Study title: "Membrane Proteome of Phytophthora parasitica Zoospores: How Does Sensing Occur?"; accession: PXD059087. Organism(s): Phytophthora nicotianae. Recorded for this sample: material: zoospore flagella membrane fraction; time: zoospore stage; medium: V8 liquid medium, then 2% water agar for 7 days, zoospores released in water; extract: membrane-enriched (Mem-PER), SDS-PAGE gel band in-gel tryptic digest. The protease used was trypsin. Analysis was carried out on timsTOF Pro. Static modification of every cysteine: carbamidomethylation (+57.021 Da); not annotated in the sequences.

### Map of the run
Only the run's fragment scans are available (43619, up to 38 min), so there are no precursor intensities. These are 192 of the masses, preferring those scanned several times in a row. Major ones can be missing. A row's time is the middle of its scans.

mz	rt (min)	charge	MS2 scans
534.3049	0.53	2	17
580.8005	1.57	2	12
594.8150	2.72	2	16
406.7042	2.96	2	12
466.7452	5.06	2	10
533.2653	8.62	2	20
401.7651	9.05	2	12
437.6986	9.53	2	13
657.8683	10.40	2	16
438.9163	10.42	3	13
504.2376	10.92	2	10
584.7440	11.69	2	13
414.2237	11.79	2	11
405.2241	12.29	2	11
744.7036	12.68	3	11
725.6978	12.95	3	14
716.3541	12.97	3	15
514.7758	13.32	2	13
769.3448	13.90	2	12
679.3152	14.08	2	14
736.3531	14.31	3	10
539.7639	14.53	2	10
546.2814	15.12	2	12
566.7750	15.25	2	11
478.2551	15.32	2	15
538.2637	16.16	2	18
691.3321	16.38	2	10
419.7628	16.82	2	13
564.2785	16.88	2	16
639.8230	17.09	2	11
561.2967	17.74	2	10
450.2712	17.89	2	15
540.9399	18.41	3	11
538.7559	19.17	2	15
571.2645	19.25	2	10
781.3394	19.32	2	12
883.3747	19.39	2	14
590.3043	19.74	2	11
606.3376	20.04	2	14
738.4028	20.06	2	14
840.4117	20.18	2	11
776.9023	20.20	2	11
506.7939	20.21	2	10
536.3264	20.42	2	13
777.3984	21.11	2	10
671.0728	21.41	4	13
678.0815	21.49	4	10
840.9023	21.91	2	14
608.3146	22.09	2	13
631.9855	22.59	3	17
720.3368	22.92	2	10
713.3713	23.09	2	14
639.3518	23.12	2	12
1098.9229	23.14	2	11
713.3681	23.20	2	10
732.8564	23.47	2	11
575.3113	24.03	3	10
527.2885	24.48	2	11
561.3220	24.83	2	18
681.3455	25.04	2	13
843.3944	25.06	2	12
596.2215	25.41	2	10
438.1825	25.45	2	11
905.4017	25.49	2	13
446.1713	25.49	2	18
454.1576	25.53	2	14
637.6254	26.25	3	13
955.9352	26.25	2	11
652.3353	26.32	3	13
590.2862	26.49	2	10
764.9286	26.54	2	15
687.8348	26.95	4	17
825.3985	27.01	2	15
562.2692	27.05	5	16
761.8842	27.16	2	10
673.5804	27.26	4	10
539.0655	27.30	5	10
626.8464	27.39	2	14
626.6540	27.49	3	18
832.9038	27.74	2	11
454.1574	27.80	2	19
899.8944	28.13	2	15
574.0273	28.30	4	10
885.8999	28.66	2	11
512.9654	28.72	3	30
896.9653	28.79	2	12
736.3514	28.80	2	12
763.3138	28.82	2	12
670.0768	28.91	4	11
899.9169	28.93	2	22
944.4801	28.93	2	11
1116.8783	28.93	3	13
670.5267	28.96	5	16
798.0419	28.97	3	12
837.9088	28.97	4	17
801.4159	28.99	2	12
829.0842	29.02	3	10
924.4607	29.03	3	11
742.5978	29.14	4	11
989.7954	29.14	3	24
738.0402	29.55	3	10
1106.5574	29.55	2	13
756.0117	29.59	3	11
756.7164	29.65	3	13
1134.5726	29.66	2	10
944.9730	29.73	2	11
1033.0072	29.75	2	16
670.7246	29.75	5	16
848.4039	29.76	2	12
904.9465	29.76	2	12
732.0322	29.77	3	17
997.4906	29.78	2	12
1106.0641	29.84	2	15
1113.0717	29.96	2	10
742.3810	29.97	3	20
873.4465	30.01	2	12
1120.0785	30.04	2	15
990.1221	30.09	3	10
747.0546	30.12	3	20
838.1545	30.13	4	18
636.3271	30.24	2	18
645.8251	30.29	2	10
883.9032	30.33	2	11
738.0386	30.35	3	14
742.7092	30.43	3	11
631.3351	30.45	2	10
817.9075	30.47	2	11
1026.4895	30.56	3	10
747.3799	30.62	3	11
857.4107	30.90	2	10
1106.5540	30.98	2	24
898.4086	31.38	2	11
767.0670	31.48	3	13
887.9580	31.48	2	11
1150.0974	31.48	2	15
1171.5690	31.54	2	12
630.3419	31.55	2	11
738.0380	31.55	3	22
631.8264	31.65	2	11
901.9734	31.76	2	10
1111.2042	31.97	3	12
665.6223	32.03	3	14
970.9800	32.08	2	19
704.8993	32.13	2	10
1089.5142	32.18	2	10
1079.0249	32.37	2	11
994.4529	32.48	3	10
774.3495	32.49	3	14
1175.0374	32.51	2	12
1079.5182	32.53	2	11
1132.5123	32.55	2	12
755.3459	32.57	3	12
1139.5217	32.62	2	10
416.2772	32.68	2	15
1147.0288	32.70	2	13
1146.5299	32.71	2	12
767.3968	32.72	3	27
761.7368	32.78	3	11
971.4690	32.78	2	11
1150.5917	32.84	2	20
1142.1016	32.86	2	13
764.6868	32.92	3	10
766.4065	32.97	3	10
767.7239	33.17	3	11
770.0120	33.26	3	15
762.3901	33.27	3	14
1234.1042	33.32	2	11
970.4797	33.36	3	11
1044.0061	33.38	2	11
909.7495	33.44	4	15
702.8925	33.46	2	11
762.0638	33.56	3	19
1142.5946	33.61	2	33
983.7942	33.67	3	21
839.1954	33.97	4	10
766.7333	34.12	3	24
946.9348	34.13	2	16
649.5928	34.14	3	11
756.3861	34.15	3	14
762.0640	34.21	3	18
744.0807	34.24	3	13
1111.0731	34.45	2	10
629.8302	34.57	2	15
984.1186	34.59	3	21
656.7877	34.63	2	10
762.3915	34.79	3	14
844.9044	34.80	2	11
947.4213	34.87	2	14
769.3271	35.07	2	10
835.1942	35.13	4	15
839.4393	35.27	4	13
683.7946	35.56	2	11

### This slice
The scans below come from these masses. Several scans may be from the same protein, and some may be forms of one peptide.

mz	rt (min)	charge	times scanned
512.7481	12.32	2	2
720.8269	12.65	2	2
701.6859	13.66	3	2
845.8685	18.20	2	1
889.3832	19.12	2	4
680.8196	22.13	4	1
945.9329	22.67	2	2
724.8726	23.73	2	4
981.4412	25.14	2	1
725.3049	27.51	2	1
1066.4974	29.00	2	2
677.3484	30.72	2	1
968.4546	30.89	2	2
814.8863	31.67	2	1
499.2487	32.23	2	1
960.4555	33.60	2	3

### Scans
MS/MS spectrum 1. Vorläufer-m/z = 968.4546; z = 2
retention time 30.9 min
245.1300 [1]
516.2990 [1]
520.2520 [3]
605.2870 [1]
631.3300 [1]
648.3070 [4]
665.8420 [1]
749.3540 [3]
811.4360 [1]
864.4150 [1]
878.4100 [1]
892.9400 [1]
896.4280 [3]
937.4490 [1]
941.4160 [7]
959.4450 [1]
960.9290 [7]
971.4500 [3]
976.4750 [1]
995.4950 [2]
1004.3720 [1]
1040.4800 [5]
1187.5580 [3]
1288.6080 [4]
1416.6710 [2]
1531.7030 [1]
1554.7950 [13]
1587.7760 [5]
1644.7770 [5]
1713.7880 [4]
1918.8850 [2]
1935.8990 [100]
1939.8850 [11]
Fragment annotation: y5 = 516.2990, y6 +D = 631.3300, y8 +M(+15.99)Y = 941.4160, y9 +V = 1040.4800, y10 +F = 1187.5580, y11 +T = 1288.6080, y13 +GA = 1416.6710, y14 +D = 1531.7030, y15 +I = 1644.7770, b4 = 520.2520, b6 +GA = 648.3070, b7 +T = 749.3540, b8 +F = 896.4280, b9 +V = 995.4950, b8-H2O = 878.4100, p-H2O++ = 959.4450, p = 1935.8990
Likeliest peptide: YQIDGATFVM(+15.99)YDVGGQR
Chance of being right: 0.99

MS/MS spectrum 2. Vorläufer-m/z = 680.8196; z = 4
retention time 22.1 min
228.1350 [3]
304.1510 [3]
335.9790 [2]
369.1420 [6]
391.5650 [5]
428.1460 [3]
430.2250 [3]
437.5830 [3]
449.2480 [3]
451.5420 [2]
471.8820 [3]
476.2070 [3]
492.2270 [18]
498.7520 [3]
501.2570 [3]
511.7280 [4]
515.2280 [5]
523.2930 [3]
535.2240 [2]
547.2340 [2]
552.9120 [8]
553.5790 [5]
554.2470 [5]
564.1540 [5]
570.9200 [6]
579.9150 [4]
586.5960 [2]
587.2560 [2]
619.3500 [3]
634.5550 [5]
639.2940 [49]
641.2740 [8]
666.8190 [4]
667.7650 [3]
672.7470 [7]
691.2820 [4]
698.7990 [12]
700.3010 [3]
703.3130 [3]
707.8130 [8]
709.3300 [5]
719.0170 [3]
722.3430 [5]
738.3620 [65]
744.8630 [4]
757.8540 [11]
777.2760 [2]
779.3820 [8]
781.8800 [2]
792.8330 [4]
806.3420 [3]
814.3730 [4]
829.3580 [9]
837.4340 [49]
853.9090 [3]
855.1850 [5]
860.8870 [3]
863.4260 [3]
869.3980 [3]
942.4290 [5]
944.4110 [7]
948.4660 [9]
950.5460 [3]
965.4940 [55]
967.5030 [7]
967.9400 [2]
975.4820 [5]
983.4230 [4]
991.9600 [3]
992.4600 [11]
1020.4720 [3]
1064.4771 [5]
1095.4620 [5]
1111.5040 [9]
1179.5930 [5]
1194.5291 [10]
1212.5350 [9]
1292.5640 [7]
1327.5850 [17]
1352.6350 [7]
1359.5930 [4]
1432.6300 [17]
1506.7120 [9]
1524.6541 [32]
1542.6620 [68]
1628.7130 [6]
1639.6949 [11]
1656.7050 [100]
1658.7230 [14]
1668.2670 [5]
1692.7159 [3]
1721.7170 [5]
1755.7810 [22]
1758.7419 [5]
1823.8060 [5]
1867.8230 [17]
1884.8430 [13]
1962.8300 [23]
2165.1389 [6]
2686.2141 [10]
Fragment annotation: y4 = 492.2270, y5 +F = 639.2940, y6 +V = 738.3620, y7 +V = 837.4340, y8 +Q = 965.4940, b6 = 779.3820, b9 +TCA = 1111.5040, b10 +T = 1212.5350, b11 +D = 1327.5850, b12++ +S = 707.8130, b13 +Q = 1542.6620, b14 +N = 1656.7050, b14+++ = 552.9120, b15 +V = 1755.7810, b16++ +Q = 942.4290, b17++ +V = 991.9600, y8-NH3 = 948.4660, y16-NH3 = 1823.8060, b8-H2O++ = 511.7280, b10-H2O = 1194.5291, b12-H2O++ = 698.7990, b13-H2O = 1524.6541, b14-NH3 = 1639.6949, b15-H2O++ = 869.3980, a14 = 1628.7130, VQ internal = 228.1350
Likeliest peptide: EIYHHVTCATDSQNVQVVFNACK
Chance of being right: 0.99

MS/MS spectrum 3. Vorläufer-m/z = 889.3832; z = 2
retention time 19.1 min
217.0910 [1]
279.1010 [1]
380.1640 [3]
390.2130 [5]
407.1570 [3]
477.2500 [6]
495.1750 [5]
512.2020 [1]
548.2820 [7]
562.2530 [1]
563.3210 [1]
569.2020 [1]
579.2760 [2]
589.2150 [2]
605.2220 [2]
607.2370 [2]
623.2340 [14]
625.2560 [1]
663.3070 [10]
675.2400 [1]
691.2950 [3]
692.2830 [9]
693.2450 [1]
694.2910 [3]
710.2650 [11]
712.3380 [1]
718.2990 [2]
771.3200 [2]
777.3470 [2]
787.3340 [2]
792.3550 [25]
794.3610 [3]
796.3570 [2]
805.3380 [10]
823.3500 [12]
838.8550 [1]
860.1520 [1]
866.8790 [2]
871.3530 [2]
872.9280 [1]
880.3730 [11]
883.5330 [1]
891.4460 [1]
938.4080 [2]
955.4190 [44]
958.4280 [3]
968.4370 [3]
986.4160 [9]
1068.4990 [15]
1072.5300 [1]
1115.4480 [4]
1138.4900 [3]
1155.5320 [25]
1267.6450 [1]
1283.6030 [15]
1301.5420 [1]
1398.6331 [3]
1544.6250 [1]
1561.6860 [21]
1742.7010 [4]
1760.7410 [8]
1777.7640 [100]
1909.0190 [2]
Fragment annotation: y3 +TNR = 390.2130, y4 +S = 477.2500, y5 +A = 548.2820, y6 +D = 663.3070, y7 +E = 792.3550, y8 +Y = 955.4190, y9 +L = 1068.4990, y10 +S = 1155.5320, y11 +Q = 1283.6030, y12 +D = 1398.6331, y13 +Y = 1561.6860, b4 = 495.1750, b5 +Q = 623.2340, b6 +S = 710.2650, b7 +L = 823.3500, b8 +Y = 986.4160, b9 +E = 1115.4480, b11 +DA = 1301.5420, y10-NH3 = 1138.4900, y12-NH3++ = 691.2950, b5-H2O = 605.2220, b6-NH3 = 693.2450, b7-H2O = 805.3380, p-H2O++ = 880.3730, p = 1777.7640, YD internal = 279.1010, YDQ internal = 407.1570
Likeliest peptide: SEYDQSLYEDASTNR
Chance of being right: 0.99

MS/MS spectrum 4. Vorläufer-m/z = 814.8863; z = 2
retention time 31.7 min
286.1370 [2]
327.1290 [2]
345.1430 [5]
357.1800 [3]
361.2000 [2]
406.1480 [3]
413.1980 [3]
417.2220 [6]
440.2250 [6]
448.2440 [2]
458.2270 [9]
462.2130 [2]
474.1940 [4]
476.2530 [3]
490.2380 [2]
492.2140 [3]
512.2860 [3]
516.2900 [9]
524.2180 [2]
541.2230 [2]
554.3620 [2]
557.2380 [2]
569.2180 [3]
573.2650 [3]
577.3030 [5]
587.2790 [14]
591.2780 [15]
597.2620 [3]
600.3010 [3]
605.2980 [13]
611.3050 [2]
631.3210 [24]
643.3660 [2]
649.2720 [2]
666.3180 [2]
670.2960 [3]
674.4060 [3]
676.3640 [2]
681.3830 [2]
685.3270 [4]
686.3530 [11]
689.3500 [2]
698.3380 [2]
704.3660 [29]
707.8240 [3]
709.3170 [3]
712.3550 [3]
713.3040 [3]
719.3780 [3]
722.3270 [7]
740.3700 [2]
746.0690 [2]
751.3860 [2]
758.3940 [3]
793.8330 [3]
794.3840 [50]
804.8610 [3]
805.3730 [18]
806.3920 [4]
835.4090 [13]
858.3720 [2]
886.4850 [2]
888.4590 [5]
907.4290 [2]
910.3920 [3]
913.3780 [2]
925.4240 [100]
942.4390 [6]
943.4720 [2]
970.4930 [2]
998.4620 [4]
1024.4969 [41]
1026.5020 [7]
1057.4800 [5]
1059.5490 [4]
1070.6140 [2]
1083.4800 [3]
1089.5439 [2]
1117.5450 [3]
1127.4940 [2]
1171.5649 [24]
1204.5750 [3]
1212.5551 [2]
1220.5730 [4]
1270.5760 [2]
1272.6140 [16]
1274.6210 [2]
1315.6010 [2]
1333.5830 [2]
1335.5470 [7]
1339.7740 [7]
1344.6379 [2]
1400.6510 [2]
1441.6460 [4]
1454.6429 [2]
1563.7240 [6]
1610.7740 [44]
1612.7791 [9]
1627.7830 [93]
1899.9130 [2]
Fragment annotation: y4 = 417.2220, y5 +V = 516.2900, y6 +D = 631.3210, y7 +Y = 794.3840, y8 +M = 925.4240, y9 +V = 1024.4969, y10 +F = 1171.5649, y11 +T = 1272.6140, y13 +GA = 1400.6510, b3 +IDG = 286.1370, b4 +A = 357.1800, b5 +T = 458.2270, b6 +F = 605.2980, b7 +V = 704.3660, b8 +M = 835.4090, b9 +Y = 998.4620, b11 +DV = 1212.5551, y8-H2O = 907.4290, b5-H2O = 440.2250, b6-H2O = 587.2790, b7-H2O = 686.3530, a6 = 577.3030, p-NH3++ = 806.3920, DGAT internal = 345.1430
Likeliest peptide: IDGATFVMYDVGGQR
Chance of being right: 0.99

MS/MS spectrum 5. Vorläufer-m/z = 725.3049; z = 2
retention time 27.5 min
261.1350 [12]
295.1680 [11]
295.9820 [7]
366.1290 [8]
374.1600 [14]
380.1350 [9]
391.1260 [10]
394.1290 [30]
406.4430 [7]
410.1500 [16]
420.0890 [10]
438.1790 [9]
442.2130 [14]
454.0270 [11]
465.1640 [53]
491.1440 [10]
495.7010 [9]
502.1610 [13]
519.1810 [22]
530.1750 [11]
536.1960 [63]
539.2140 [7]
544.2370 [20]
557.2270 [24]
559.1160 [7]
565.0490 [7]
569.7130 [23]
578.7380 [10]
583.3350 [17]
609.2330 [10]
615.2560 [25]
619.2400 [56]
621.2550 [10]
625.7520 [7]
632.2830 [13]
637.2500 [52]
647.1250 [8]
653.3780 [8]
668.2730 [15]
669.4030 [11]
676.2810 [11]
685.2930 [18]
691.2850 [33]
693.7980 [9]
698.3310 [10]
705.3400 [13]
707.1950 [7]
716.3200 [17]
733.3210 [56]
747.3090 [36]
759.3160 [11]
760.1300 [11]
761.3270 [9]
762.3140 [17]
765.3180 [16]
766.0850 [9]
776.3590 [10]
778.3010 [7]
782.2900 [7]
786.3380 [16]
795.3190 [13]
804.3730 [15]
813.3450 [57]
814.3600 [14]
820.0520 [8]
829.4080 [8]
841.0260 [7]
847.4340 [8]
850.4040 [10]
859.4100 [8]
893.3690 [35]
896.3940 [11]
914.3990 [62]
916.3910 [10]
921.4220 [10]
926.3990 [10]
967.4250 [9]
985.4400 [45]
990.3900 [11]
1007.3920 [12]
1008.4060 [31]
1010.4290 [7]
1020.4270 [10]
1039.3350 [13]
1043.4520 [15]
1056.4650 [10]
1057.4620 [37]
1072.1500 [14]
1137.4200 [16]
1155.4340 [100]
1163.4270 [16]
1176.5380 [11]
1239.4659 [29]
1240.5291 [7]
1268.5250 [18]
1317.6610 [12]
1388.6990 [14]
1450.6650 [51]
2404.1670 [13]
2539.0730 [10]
Fragment annotation: y2 +LY = 295.1680, y4 +DM(+15.99) = 557.2270, y5 +Q = 685.2930, y6 +Q = 813.3450, y7 +T = 914.3990, y8 +A = 985.4400, y9 +A = 1056.4650, b3 +DDY = 394.1290, b4 +A = 465.1640, b5 +A = 536.1960, b6 +T = 637.2500, b7 +Q = 765.3180, b8 +Q = 893.3690, b9 +D = 1008.4060, b10 +M(+15.99) = 1155.4340, b11 +L = 1268.5250, y4-H2O = 539.2140, y5-NH3 = 668.2730, y7-CH4SO = 850.4040, y7-H2O = 896.3940, y8-H2O = 967.4250, b6-H2O = 619.2400, b7-H2O = 747.3090, b9-H2O = 990.3900, b10-H2O = 1137.4200, a3 = 366.1290, a11 = 1240.5291
Likeliest peptide: DDYAATQQDM(+15.99)LY
Chance of being right: 0.99

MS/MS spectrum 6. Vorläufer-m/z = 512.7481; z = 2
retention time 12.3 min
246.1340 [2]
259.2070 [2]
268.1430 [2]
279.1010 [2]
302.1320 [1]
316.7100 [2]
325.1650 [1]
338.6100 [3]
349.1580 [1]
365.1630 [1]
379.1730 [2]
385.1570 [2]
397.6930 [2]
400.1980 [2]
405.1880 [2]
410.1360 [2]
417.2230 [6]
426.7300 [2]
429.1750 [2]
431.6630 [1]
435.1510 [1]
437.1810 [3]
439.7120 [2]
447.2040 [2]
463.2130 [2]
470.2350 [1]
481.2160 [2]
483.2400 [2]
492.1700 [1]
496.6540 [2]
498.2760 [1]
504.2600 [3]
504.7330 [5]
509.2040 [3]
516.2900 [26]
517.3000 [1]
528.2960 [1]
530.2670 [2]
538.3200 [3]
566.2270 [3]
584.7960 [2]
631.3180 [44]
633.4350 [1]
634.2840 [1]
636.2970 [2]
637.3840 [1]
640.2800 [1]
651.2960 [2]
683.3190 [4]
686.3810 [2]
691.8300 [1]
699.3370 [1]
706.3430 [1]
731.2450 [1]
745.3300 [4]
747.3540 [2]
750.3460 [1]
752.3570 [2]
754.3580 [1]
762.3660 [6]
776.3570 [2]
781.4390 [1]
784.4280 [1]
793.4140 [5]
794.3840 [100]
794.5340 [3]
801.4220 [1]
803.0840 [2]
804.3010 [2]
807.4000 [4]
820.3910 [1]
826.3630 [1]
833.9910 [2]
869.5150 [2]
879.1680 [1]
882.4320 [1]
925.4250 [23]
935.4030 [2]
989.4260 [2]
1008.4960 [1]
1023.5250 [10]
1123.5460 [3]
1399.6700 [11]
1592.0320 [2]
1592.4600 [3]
Compared with scan 4, the neutral mass is about 604.28 Da lighter. The peaks in common include scan 4's y4, y5, y6, y7 and y8.
Fragment annotation: y4 = 417.2230, y5 +V = 516.2900, y6 +D = 631.3180, y7 +Y = 794.3840, y7++ = 397.6930, y8 +M = 925.4250, y8++ = 463.2130, b4 = 509.2040, y4-NH3 = 400.1980, y7-H2O = 776.3570, a4 = 481.2160, MYD internal = 410.1360
Likeliest peptide: VMYDVGGQR
Chance of being right: 0.99

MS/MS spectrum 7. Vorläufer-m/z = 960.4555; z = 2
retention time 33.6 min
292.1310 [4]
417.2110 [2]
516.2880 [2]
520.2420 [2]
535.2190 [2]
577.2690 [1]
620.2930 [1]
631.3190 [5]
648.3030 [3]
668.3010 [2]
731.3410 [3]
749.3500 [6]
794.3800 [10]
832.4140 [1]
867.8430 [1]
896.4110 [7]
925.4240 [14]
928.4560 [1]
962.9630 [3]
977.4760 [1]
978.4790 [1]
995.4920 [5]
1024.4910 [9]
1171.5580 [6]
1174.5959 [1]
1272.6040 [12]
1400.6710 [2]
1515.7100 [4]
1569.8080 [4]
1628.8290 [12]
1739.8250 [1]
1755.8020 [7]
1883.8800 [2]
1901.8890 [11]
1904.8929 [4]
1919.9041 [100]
Against scan 1, this peptide measures about 16.00 Da lighter. Recurring here: that scan's b4, b6, b7, b8, b9, y5 and y6. Moved by the same mass: scan 1's y8 to 925.4240, y9 to 1024.4910, y10 to 1171.5580, y11 to 1272.6040, y13 to 1400.6710.
Fragment annotation: y5 = 516.2880, y6 +D = 631.3190, y7 +Y = 794.3800, y8 +M = 925.4240, y9 +V = 1024.4910, y10 +F = 1171.5580, y11 +T = 1272.6040, y13 +GA = 1400.6710, y14 +D = 1515.7100, b2 +YQ = 292.1310, b4 +ID = 520.2420, b5 +G = 577.2690, b6 +A = 648.3030, b7 +T = 749.3500, b8 +F = 896.4110, b9 +V = 995.4920, y16-NH3 = 1739.8250, b7-H2O = 731.3410, b9-H2O = 977.4760, p = 1919.9041, b9-H2O M+1 = 978.4790
Likeliest peptide: YQIDGATFVMYDVGGQR
Chance of being right: 0.99

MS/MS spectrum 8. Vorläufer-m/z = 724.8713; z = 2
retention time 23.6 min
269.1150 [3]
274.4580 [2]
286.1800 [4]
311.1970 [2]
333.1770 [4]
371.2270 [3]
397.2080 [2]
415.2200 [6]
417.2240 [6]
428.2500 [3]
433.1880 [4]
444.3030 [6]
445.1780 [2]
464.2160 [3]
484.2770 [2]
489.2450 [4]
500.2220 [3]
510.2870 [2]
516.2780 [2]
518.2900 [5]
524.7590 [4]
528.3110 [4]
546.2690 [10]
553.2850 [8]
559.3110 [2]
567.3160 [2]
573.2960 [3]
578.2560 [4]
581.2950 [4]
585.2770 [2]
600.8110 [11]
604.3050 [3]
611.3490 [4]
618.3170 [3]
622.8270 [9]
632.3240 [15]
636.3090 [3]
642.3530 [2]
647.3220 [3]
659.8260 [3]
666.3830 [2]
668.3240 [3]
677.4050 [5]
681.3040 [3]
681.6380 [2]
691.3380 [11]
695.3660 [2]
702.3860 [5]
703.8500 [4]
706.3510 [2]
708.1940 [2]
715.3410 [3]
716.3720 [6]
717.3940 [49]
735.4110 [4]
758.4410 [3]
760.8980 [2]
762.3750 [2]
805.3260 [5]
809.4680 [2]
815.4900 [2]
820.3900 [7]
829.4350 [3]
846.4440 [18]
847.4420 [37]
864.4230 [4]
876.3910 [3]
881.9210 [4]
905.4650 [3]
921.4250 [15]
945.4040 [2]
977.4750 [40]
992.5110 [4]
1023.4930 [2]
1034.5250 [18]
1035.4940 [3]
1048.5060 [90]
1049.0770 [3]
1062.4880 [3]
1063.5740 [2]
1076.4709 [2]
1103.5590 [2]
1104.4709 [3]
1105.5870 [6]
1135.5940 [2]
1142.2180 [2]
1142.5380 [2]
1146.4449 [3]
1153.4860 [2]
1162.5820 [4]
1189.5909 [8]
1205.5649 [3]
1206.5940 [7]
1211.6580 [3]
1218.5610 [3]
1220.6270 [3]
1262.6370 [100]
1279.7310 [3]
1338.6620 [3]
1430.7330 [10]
Fragment annotation: y4 = 464.2160, y5 +N = 578.2560, y6 +L = 691.3380, y7 +Q(+0.98) = 820.3900, y8 +T = 921.4250, y9 +L = 1034.5250, y10++ +A = 553.2850, y11 +T = 1206.5940, y12++ +E = 668.3240, b4 = 415.2200, b5 +L = 528.3110, y11-NH3 = 1189.5909, y12-NH3++ = 659.8260, b4-H2O = 397.2080, b5-H2O = 510.2870, b6-H2O = 611.3490
Likeliest peptide: IETALTQ(+0.98)LNSDSR
Chance of being right: 0.90

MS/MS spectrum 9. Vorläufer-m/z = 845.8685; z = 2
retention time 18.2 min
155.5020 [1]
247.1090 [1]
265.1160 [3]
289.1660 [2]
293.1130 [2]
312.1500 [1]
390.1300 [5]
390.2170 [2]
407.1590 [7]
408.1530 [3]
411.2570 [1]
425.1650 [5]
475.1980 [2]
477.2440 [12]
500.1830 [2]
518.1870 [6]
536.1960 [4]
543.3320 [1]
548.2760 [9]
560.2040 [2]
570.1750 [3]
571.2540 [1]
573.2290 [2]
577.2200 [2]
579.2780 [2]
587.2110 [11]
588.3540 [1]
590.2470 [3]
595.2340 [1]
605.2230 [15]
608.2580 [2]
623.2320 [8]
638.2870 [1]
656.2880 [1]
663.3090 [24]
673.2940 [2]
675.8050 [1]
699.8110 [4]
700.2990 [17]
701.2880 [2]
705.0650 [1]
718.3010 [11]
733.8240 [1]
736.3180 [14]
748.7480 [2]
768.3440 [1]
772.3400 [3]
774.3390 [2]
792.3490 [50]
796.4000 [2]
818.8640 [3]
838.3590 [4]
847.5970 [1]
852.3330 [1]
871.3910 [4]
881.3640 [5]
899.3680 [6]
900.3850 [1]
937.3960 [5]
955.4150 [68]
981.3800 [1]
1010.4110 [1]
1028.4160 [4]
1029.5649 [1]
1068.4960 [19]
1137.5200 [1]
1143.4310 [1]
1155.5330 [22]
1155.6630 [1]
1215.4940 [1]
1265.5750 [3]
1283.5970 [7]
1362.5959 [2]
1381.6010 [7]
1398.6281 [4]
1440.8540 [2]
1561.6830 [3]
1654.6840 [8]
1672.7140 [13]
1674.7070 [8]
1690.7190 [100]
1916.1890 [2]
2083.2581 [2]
Against scan 3, the neutral mass is about 87.03 Da lighter. Recurring here: scan 3's y6, y7, y8, y9, y10, y11, y12 and y13. Moved by the same mass: that scan's b5 to 536.1960 (b4 here), b6 to 623.2320 (b5 here), b7 to 736.3180 (b6 here), b8 to 899.3680 (b7 here), b9 to 1028.4160 (b8 here).
Fragment annotation: y2 +NR = 289.1660, y3 +T = 390.2170, y4 +S = 477.2440, y5 +A = 548.2760, y6 +D = 663.3090, y7 +E = 792.3490, y8 +Y = 955.4150, y9 +L = 1068.4960, y10 +S = 1155.5330, y11 +Q = 1283.5970, y12 +D = 1398.6281, y12++ = 699.8110, y13 +Y = 1561.6830, b2 +EY = 293.1130, b4 +DQ = 536.1960, b5 +S = 623.2320, b6 +L = 736.3180, b7 +Y = 899.3680, b8 +E = 1028.4160, b9 +D = 1143.4310, y7-H2O = 774.3390, y8-H2O = 937.3960, y10-H2O = 1137.5200, y11-H2O = 1265.5750, y12-NH3 = 1381.6010, y13-H2O++ = 772.3400, b3-H2O = 390.1300, b4-H2O = 518.1870, b5-H2O = 605.2230, b6-H2O = 718.3010, b7-H2O = 881.3640, b8-H2O = 1010.4110, a2 = 265.1160, a5 = 595.2340, a7 = 871.3910, p = 1690.7190, YDQ internal = 407.1590
Likeliest peptide: EYDQSLYEDASTNR
Chance of being right: 0.99

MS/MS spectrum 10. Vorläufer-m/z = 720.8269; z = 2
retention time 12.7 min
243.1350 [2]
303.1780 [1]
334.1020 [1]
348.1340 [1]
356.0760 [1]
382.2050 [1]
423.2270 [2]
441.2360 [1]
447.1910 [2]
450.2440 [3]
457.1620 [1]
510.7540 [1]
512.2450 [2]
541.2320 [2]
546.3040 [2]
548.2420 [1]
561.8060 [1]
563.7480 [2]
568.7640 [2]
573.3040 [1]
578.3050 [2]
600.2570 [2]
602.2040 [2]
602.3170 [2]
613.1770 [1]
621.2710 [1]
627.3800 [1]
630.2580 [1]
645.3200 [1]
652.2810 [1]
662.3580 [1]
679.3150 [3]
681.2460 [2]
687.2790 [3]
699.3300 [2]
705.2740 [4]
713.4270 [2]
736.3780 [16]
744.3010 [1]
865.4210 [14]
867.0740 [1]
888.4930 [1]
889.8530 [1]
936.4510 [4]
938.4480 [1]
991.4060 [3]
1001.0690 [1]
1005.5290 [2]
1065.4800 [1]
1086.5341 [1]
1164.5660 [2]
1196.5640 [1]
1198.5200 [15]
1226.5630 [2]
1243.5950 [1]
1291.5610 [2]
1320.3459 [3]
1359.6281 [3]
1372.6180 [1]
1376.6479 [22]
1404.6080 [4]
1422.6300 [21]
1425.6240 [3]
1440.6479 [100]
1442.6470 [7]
Fragment annotation: y2 +QR = 303.1780, y3 +F = 450.2440, y4 +Q = 578.3050, y6 +GT = 736.3780, y7 +E = 865.4210, y8 +A = 936.4510, y10 +DM(+15.99) = 1198.5200, b2 +LE = 243.1350, b6 = 705.2740, b9 +GTQ = 991.4060, y9-H2O = 1065.4800, b6-H2O = 687.2790, b7-H2O = 744.3010, p = 1440.6479
Likeliest peptide: LEDM(+15.99)AEGTQFQR
Chance of being right: 0.99

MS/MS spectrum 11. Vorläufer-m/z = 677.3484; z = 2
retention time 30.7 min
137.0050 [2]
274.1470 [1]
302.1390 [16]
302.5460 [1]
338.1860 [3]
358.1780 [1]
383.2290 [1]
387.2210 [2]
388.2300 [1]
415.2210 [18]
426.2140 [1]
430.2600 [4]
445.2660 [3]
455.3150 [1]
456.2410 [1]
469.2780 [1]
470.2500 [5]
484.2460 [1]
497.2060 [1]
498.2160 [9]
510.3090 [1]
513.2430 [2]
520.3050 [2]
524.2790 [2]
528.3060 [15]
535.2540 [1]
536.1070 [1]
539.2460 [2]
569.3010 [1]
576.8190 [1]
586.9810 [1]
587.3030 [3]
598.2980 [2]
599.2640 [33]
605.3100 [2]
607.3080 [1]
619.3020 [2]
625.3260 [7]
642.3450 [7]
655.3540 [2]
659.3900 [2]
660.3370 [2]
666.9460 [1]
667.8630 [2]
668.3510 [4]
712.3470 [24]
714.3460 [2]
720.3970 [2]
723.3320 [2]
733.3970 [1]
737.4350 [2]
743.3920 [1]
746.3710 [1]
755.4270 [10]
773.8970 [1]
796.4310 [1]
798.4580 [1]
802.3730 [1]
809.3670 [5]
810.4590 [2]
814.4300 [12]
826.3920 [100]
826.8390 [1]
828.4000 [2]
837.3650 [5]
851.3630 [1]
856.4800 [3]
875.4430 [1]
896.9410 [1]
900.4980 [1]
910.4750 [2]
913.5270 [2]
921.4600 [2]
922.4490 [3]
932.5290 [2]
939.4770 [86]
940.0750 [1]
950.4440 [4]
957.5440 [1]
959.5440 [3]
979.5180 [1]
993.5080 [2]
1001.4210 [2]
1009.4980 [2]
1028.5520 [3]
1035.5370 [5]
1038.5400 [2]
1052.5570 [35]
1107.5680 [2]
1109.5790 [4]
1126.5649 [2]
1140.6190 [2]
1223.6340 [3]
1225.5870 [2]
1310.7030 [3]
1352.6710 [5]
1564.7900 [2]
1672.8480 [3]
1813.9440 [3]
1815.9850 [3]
Fragment annotation: y2 +YR = 338.1860, y3 +C = 498.2160, y4 +T = 599.2640, y5 +L = 712.3470, y6 +N = 826.3920, y7 +I = 939.4770, y8 +I = 1052.5570, b3 +SDV = 302.1390, b4 +I = 415.2210, b5 +I = 528.3060, b6 +N = 642.3450, b7 +L = 755.4270, b8 +T = 856.4800, y6-NH3 = 809.3670, y7-H2O = 921.4600, y7-NH3 = 922.4490, y8-NH3 = 1035.5370, b6-NH3 = 625.3260, p-H2O++ = 668.3510
Likeliest peptide: SDVIINLTCYR
Chance of being right: 0.99

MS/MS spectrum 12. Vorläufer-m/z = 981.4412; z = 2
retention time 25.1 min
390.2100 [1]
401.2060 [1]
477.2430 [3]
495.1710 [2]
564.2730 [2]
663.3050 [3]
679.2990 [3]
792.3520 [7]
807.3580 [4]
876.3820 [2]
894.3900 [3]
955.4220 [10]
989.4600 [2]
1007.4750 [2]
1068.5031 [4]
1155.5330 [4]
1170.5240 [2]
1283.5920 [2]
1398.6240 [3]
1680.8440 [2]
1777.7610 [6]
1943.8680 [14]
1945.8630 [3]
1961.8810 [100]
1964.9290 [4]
Compared with scan 3, the neutral mass is about 184.12 Da heavier. The peaks in common include that scan's y4, y6, y7, y8, y9, y10, y11 and y12. Shifted by that mass: scan 3's b4 to 679.2990 (b6 here), b5 to 807.3580 (b7 here), b6 to 894.3900 (b8 here), b7 to 1007.4750 (b9 here), b8 to 1170.5240 (b10 here).
Fragment annotation: y3 +TNR = 390.2100, y4 +S = 477.2430, y6 +DA = 663.3050, y7 +E = 792.3520, y8 +Y = 955.4220, y9 +L = 1068.5031, y10 +S = 1155.5330, y11 +Q = 1283.5920, y12 +D = 1398.6240, y15 +SEY = 1777.7610, b4 = 401.2060, b5 +Y = 564.2730, b6 +D = 679.2990, b7 +Q = 807.3580, b8 +S = 894.3900, b9 +L = 1007.4750, b10 +Y = 1170.5240, b8-H2O = 876.3820, b9-H2O = 989.4600, p = 1961.8810
Likeliest peptide: ALSEYDQSLYEDASTNR
Chance of being right: 0.99

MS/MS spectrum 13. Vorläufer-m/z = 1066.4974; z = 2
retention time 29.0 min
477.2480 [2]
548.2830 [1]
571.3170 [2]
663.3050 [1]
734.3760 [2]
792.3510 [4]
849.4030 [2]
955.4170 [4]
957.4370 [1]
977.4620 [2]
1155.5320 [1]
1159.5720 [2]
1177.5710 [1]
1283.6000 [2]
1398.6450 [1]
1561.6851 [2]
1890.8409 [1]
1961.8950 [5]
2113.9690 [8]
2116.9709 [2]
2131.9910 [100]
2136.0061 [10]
Against scan 12, the neutral mass is about 170.11 Da heavier. Shared peaks include scan 12's y4, y6, y7, y8, y10 and y11. Moved by the same mass: that scan's b4 to 571.3170 (b6 here), b5 to 734.3760 (b7 here), b6 to 849.4030 (b8 here), b7 to 977.4620 (b9 here), b9 to 1177.5710 (b11 here).
Fragment annotation: y4 = 477.2480, y5 +A = 548.2830, y6 +D = 663.3050, y7 +E = 792.3510, y8 +Y = 955.4170, y10 +SL = 1155.5320, y11 +Q = 1283.6000, y13 +YD = 1561.6851, y16 +LSE = 1890.8409, y17 +A = 1961.8950, b6 = 571.3170, b7 +Y = 734.3760, b8 +D = 849.4030, b9 +Q = 977.4620, b11 +SL = 1177.5710, b11-H2O = 1159.5720, p = 2131.9910
Likeliest peptide: VAALSEYDQSLYEDASTNR
Chance of being right: 0.99

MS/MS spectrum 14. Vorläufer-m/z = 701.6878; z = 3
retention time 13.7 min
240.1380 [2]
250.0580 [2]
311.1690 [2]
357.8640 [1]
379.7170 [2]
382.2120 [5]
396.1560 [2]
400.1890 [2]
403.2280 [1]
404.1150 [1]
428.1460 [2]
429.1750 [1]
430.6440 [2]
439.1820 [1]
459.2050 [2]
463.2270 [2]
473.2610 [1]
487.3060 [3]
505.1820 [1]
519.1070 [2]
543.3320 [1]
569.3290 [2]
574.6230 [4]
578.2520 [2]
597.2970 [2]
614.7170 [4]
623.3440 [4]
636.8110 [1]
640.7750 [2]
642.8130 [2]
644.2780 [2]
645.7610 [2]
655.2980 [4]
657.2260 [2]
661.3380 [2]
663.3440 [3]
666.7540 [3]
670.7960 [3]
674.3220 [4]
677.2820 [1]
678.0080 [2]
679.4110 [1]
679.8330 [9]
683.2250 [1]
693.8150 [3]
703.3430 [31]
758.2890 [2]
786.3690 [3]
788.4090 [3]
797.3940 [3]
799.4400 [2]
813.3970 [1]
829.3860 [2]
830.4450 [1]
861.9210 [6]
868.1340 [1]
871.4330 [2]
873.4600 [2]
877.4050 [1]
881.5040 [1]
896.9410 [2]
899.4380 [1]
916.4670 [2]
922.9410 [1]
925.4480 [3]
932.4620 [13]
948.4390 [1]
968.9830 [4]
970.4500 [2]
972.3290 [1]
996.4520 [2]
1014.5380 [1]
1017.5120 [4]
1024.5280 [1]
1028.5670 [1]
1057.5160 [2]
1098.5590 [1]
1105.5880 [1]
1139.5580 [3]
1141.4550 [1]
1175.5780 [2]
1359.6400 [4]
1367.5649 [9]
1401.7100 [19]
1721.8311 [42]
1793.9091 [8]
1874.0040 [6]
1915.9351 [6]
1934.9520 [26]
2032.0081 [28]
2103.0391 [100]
Fragment annotation: y7 = 925.4480, y7++ = 463.2270, y8 +V = 1024.5280, y15 = 1721.8311, y16++ +A = 896.9410, y17++ +A = 932.4620, y18 +A = 1934.9520, y19 +P = 2032.0081, y19+++ = 678.0080, b3 +APA = 240.1380, b4 +A = 311.1690, b5 +A = 382.2120, b10 = 871.4330, y3-H2O = 400.1890, p = 2103.0391
Likeliest peptide: APAAAPATGYHAVHQIEQDR
Chance of being right: 0.90

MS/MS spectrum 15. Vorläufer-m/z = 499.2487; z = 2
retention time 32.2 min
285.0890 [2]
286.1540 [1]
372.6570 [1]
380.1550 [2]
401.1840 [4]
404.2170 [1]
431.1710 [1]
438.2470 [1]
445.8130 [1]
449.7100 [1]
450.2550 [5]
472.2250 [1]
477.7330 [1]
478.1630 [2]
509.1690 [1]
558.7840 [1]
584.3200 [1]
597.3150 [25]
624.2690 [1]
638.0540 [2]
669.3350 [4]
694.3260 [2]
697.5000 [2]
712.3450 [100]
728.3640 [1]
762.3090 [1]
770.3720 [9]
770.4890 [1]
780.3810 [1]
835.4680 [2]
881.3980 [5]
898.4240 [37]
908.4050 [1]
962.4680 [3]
Fragment annotation: y4 = 597.3150, y5 +D = 712.3450, y6 +W = 898.4240, y6++ = 449.7100, b2 +VW = 286.1540, b3 +D = 401.1840, y5-H2O = 694.3260, y6-NH3 = 881.3980
Likeliest peptide: VWDFFQR
Chance of being right: 0.90

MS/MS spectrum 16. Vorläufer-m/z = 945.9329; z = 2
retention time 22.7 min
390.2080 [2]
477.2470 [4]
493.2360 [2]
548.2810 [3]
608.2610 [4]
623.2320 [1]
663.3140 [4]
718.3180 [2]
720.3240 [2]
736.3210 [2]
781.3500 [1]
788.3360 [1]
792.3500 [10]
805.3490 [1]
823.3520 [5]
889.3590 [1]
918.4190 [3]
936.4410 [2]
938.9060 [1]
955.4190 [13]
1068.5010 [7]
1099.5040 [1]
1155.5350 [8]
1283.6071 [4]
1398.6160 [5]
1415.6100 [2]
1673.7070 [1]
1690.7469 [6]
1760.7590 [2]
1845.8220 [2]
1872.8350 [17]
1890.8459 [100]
Compared with scan 12, the neutral mass is about 71.02 Da lighter. Recurring here: that scan's y4, y6, y7, y8, y9, y10, y11 and y12. Moved by the same mass: scan 12's b9 to 936.4410 (b8 here), b10 to 1099.5040 (b9 here).
Fragment annotation: y3 +TNR = 390.2080, y4 +S = 477.2470, y5 +A = 548.2810, y6 +D = 663.3140, y7 +E = 792.3500, y8 +Y = 955.4190, y9 +L = 1068.5010, y10 +S = 1155.5350, y11 +Q = 1283.6071, y12 +D = 1398.6160, y13++ +Y = 781.3500, y14 +E = 1690.7469, b4 = 493.2360, b5 +D = 608.2610, b6 +Q = 736.3210, b7 +S = 823.3520, b8 +L = 936.4410, b9 +Y = 1099.5040, y14-NH3 = 1673.7070, y15-NH3 = 1760.7590, b6-H2O = 718.3180, b7-H2O = 805.3490, b8-H2O = 918.4190, p = 1890.8459
Likeliest peptide: LSEYDQSLYEDASTNR
Chance of being right: 0.99

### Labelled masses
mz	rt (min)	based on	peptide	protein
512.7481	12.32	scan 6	VMYDVGGQR	G-protein alpha subunit 1 (A0A0W8AZ82)
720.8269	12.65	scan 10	LEDM(+15.99)AEGTQFQR	2-oxoglutarate dehydrogenase, mitochondrial (W2MLJ0)
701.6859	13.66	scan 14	APAAAPATGYHAVHQIEQDR	2-oxoglutarate dehydrogenase, mitochondrial (W2MLJ0)
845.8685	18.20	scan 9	EYDQSLYEDASTNR	G-protein alpha subunit 1 (A0A0W8AZ82)
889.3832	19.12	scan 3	SEYDQSLYEDASTNR	G-protein alpha subunit 1 (A0A0W8AZ82)
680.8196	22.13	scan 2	EIYHHVTCATDSQNVQVVFNACK	G-protein alpha subunit 1 (A0A0W8AZ82)
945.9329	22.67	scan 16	LSEYDQSLYEDASTNR	G-protein alpha subunit 1 (A0A0W8AZ82)
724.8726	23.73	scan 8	IETALTQ(+0.98)LNSDSR	2-oxoglutarate dehydrogenase, mitochondrial (W2MLJ0)
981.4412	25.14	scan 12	ALSEYDQSLYEDASTNR	G-protein alpha subunit 1 (A0A0W8AZ82)
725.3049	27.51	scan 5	DDYAATQQDM(+15.99)LY	G-protein alpha subunit 1 (A0A0W8AZ82)
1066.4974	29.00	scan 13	VAALSEYDQSLYEDASTNR	G-protein alpha subunit 1 (A0A0W8AZ82)
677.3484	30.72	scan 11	SDVIINLTCYR	2-oxoglutarate dehydrogenase, mitochondrial (W2MLJ0)
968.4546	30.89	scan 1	YQIDGATFVM(+15.99)YDVGGQR	G-protein alpha subunit 1 (A0A0W8AZ82)
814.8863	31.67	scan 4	IDGATFVMYDVGGQR	G-protein alpha subunit 1 (A0A0W8AZ82)
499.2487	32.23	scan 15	VWDFFQR	2-oxoglutarate dehydrogenase, mitochondrial (W2MLJ0)
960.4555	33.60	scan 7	YQIDGATFVMYDVGGQR	G-protein alpha subunit 1 (A0A0W8AZ82)

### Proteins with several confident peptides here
- Scans 1, 2, 3, 4, 5, 6, 7, 9, 12, 13 and 16: 10 peptides of G-protein alpha subunit 1 (AM587_10017707, A0A0W8AZ82). These scans cover residues 164-175, 188-204, 223-241 and 319-341 of its 355 residues.
- Scans 8, 10, 11, 14 and 15: 5 peptides of 2-oxoglutarate dehydrogenase, mitochondrial (L914_16211, W2MLJ0). These scans cover residues 508-518, 571-577, 895-906, 996-1008 and 1016-1035 of its 1043 residues.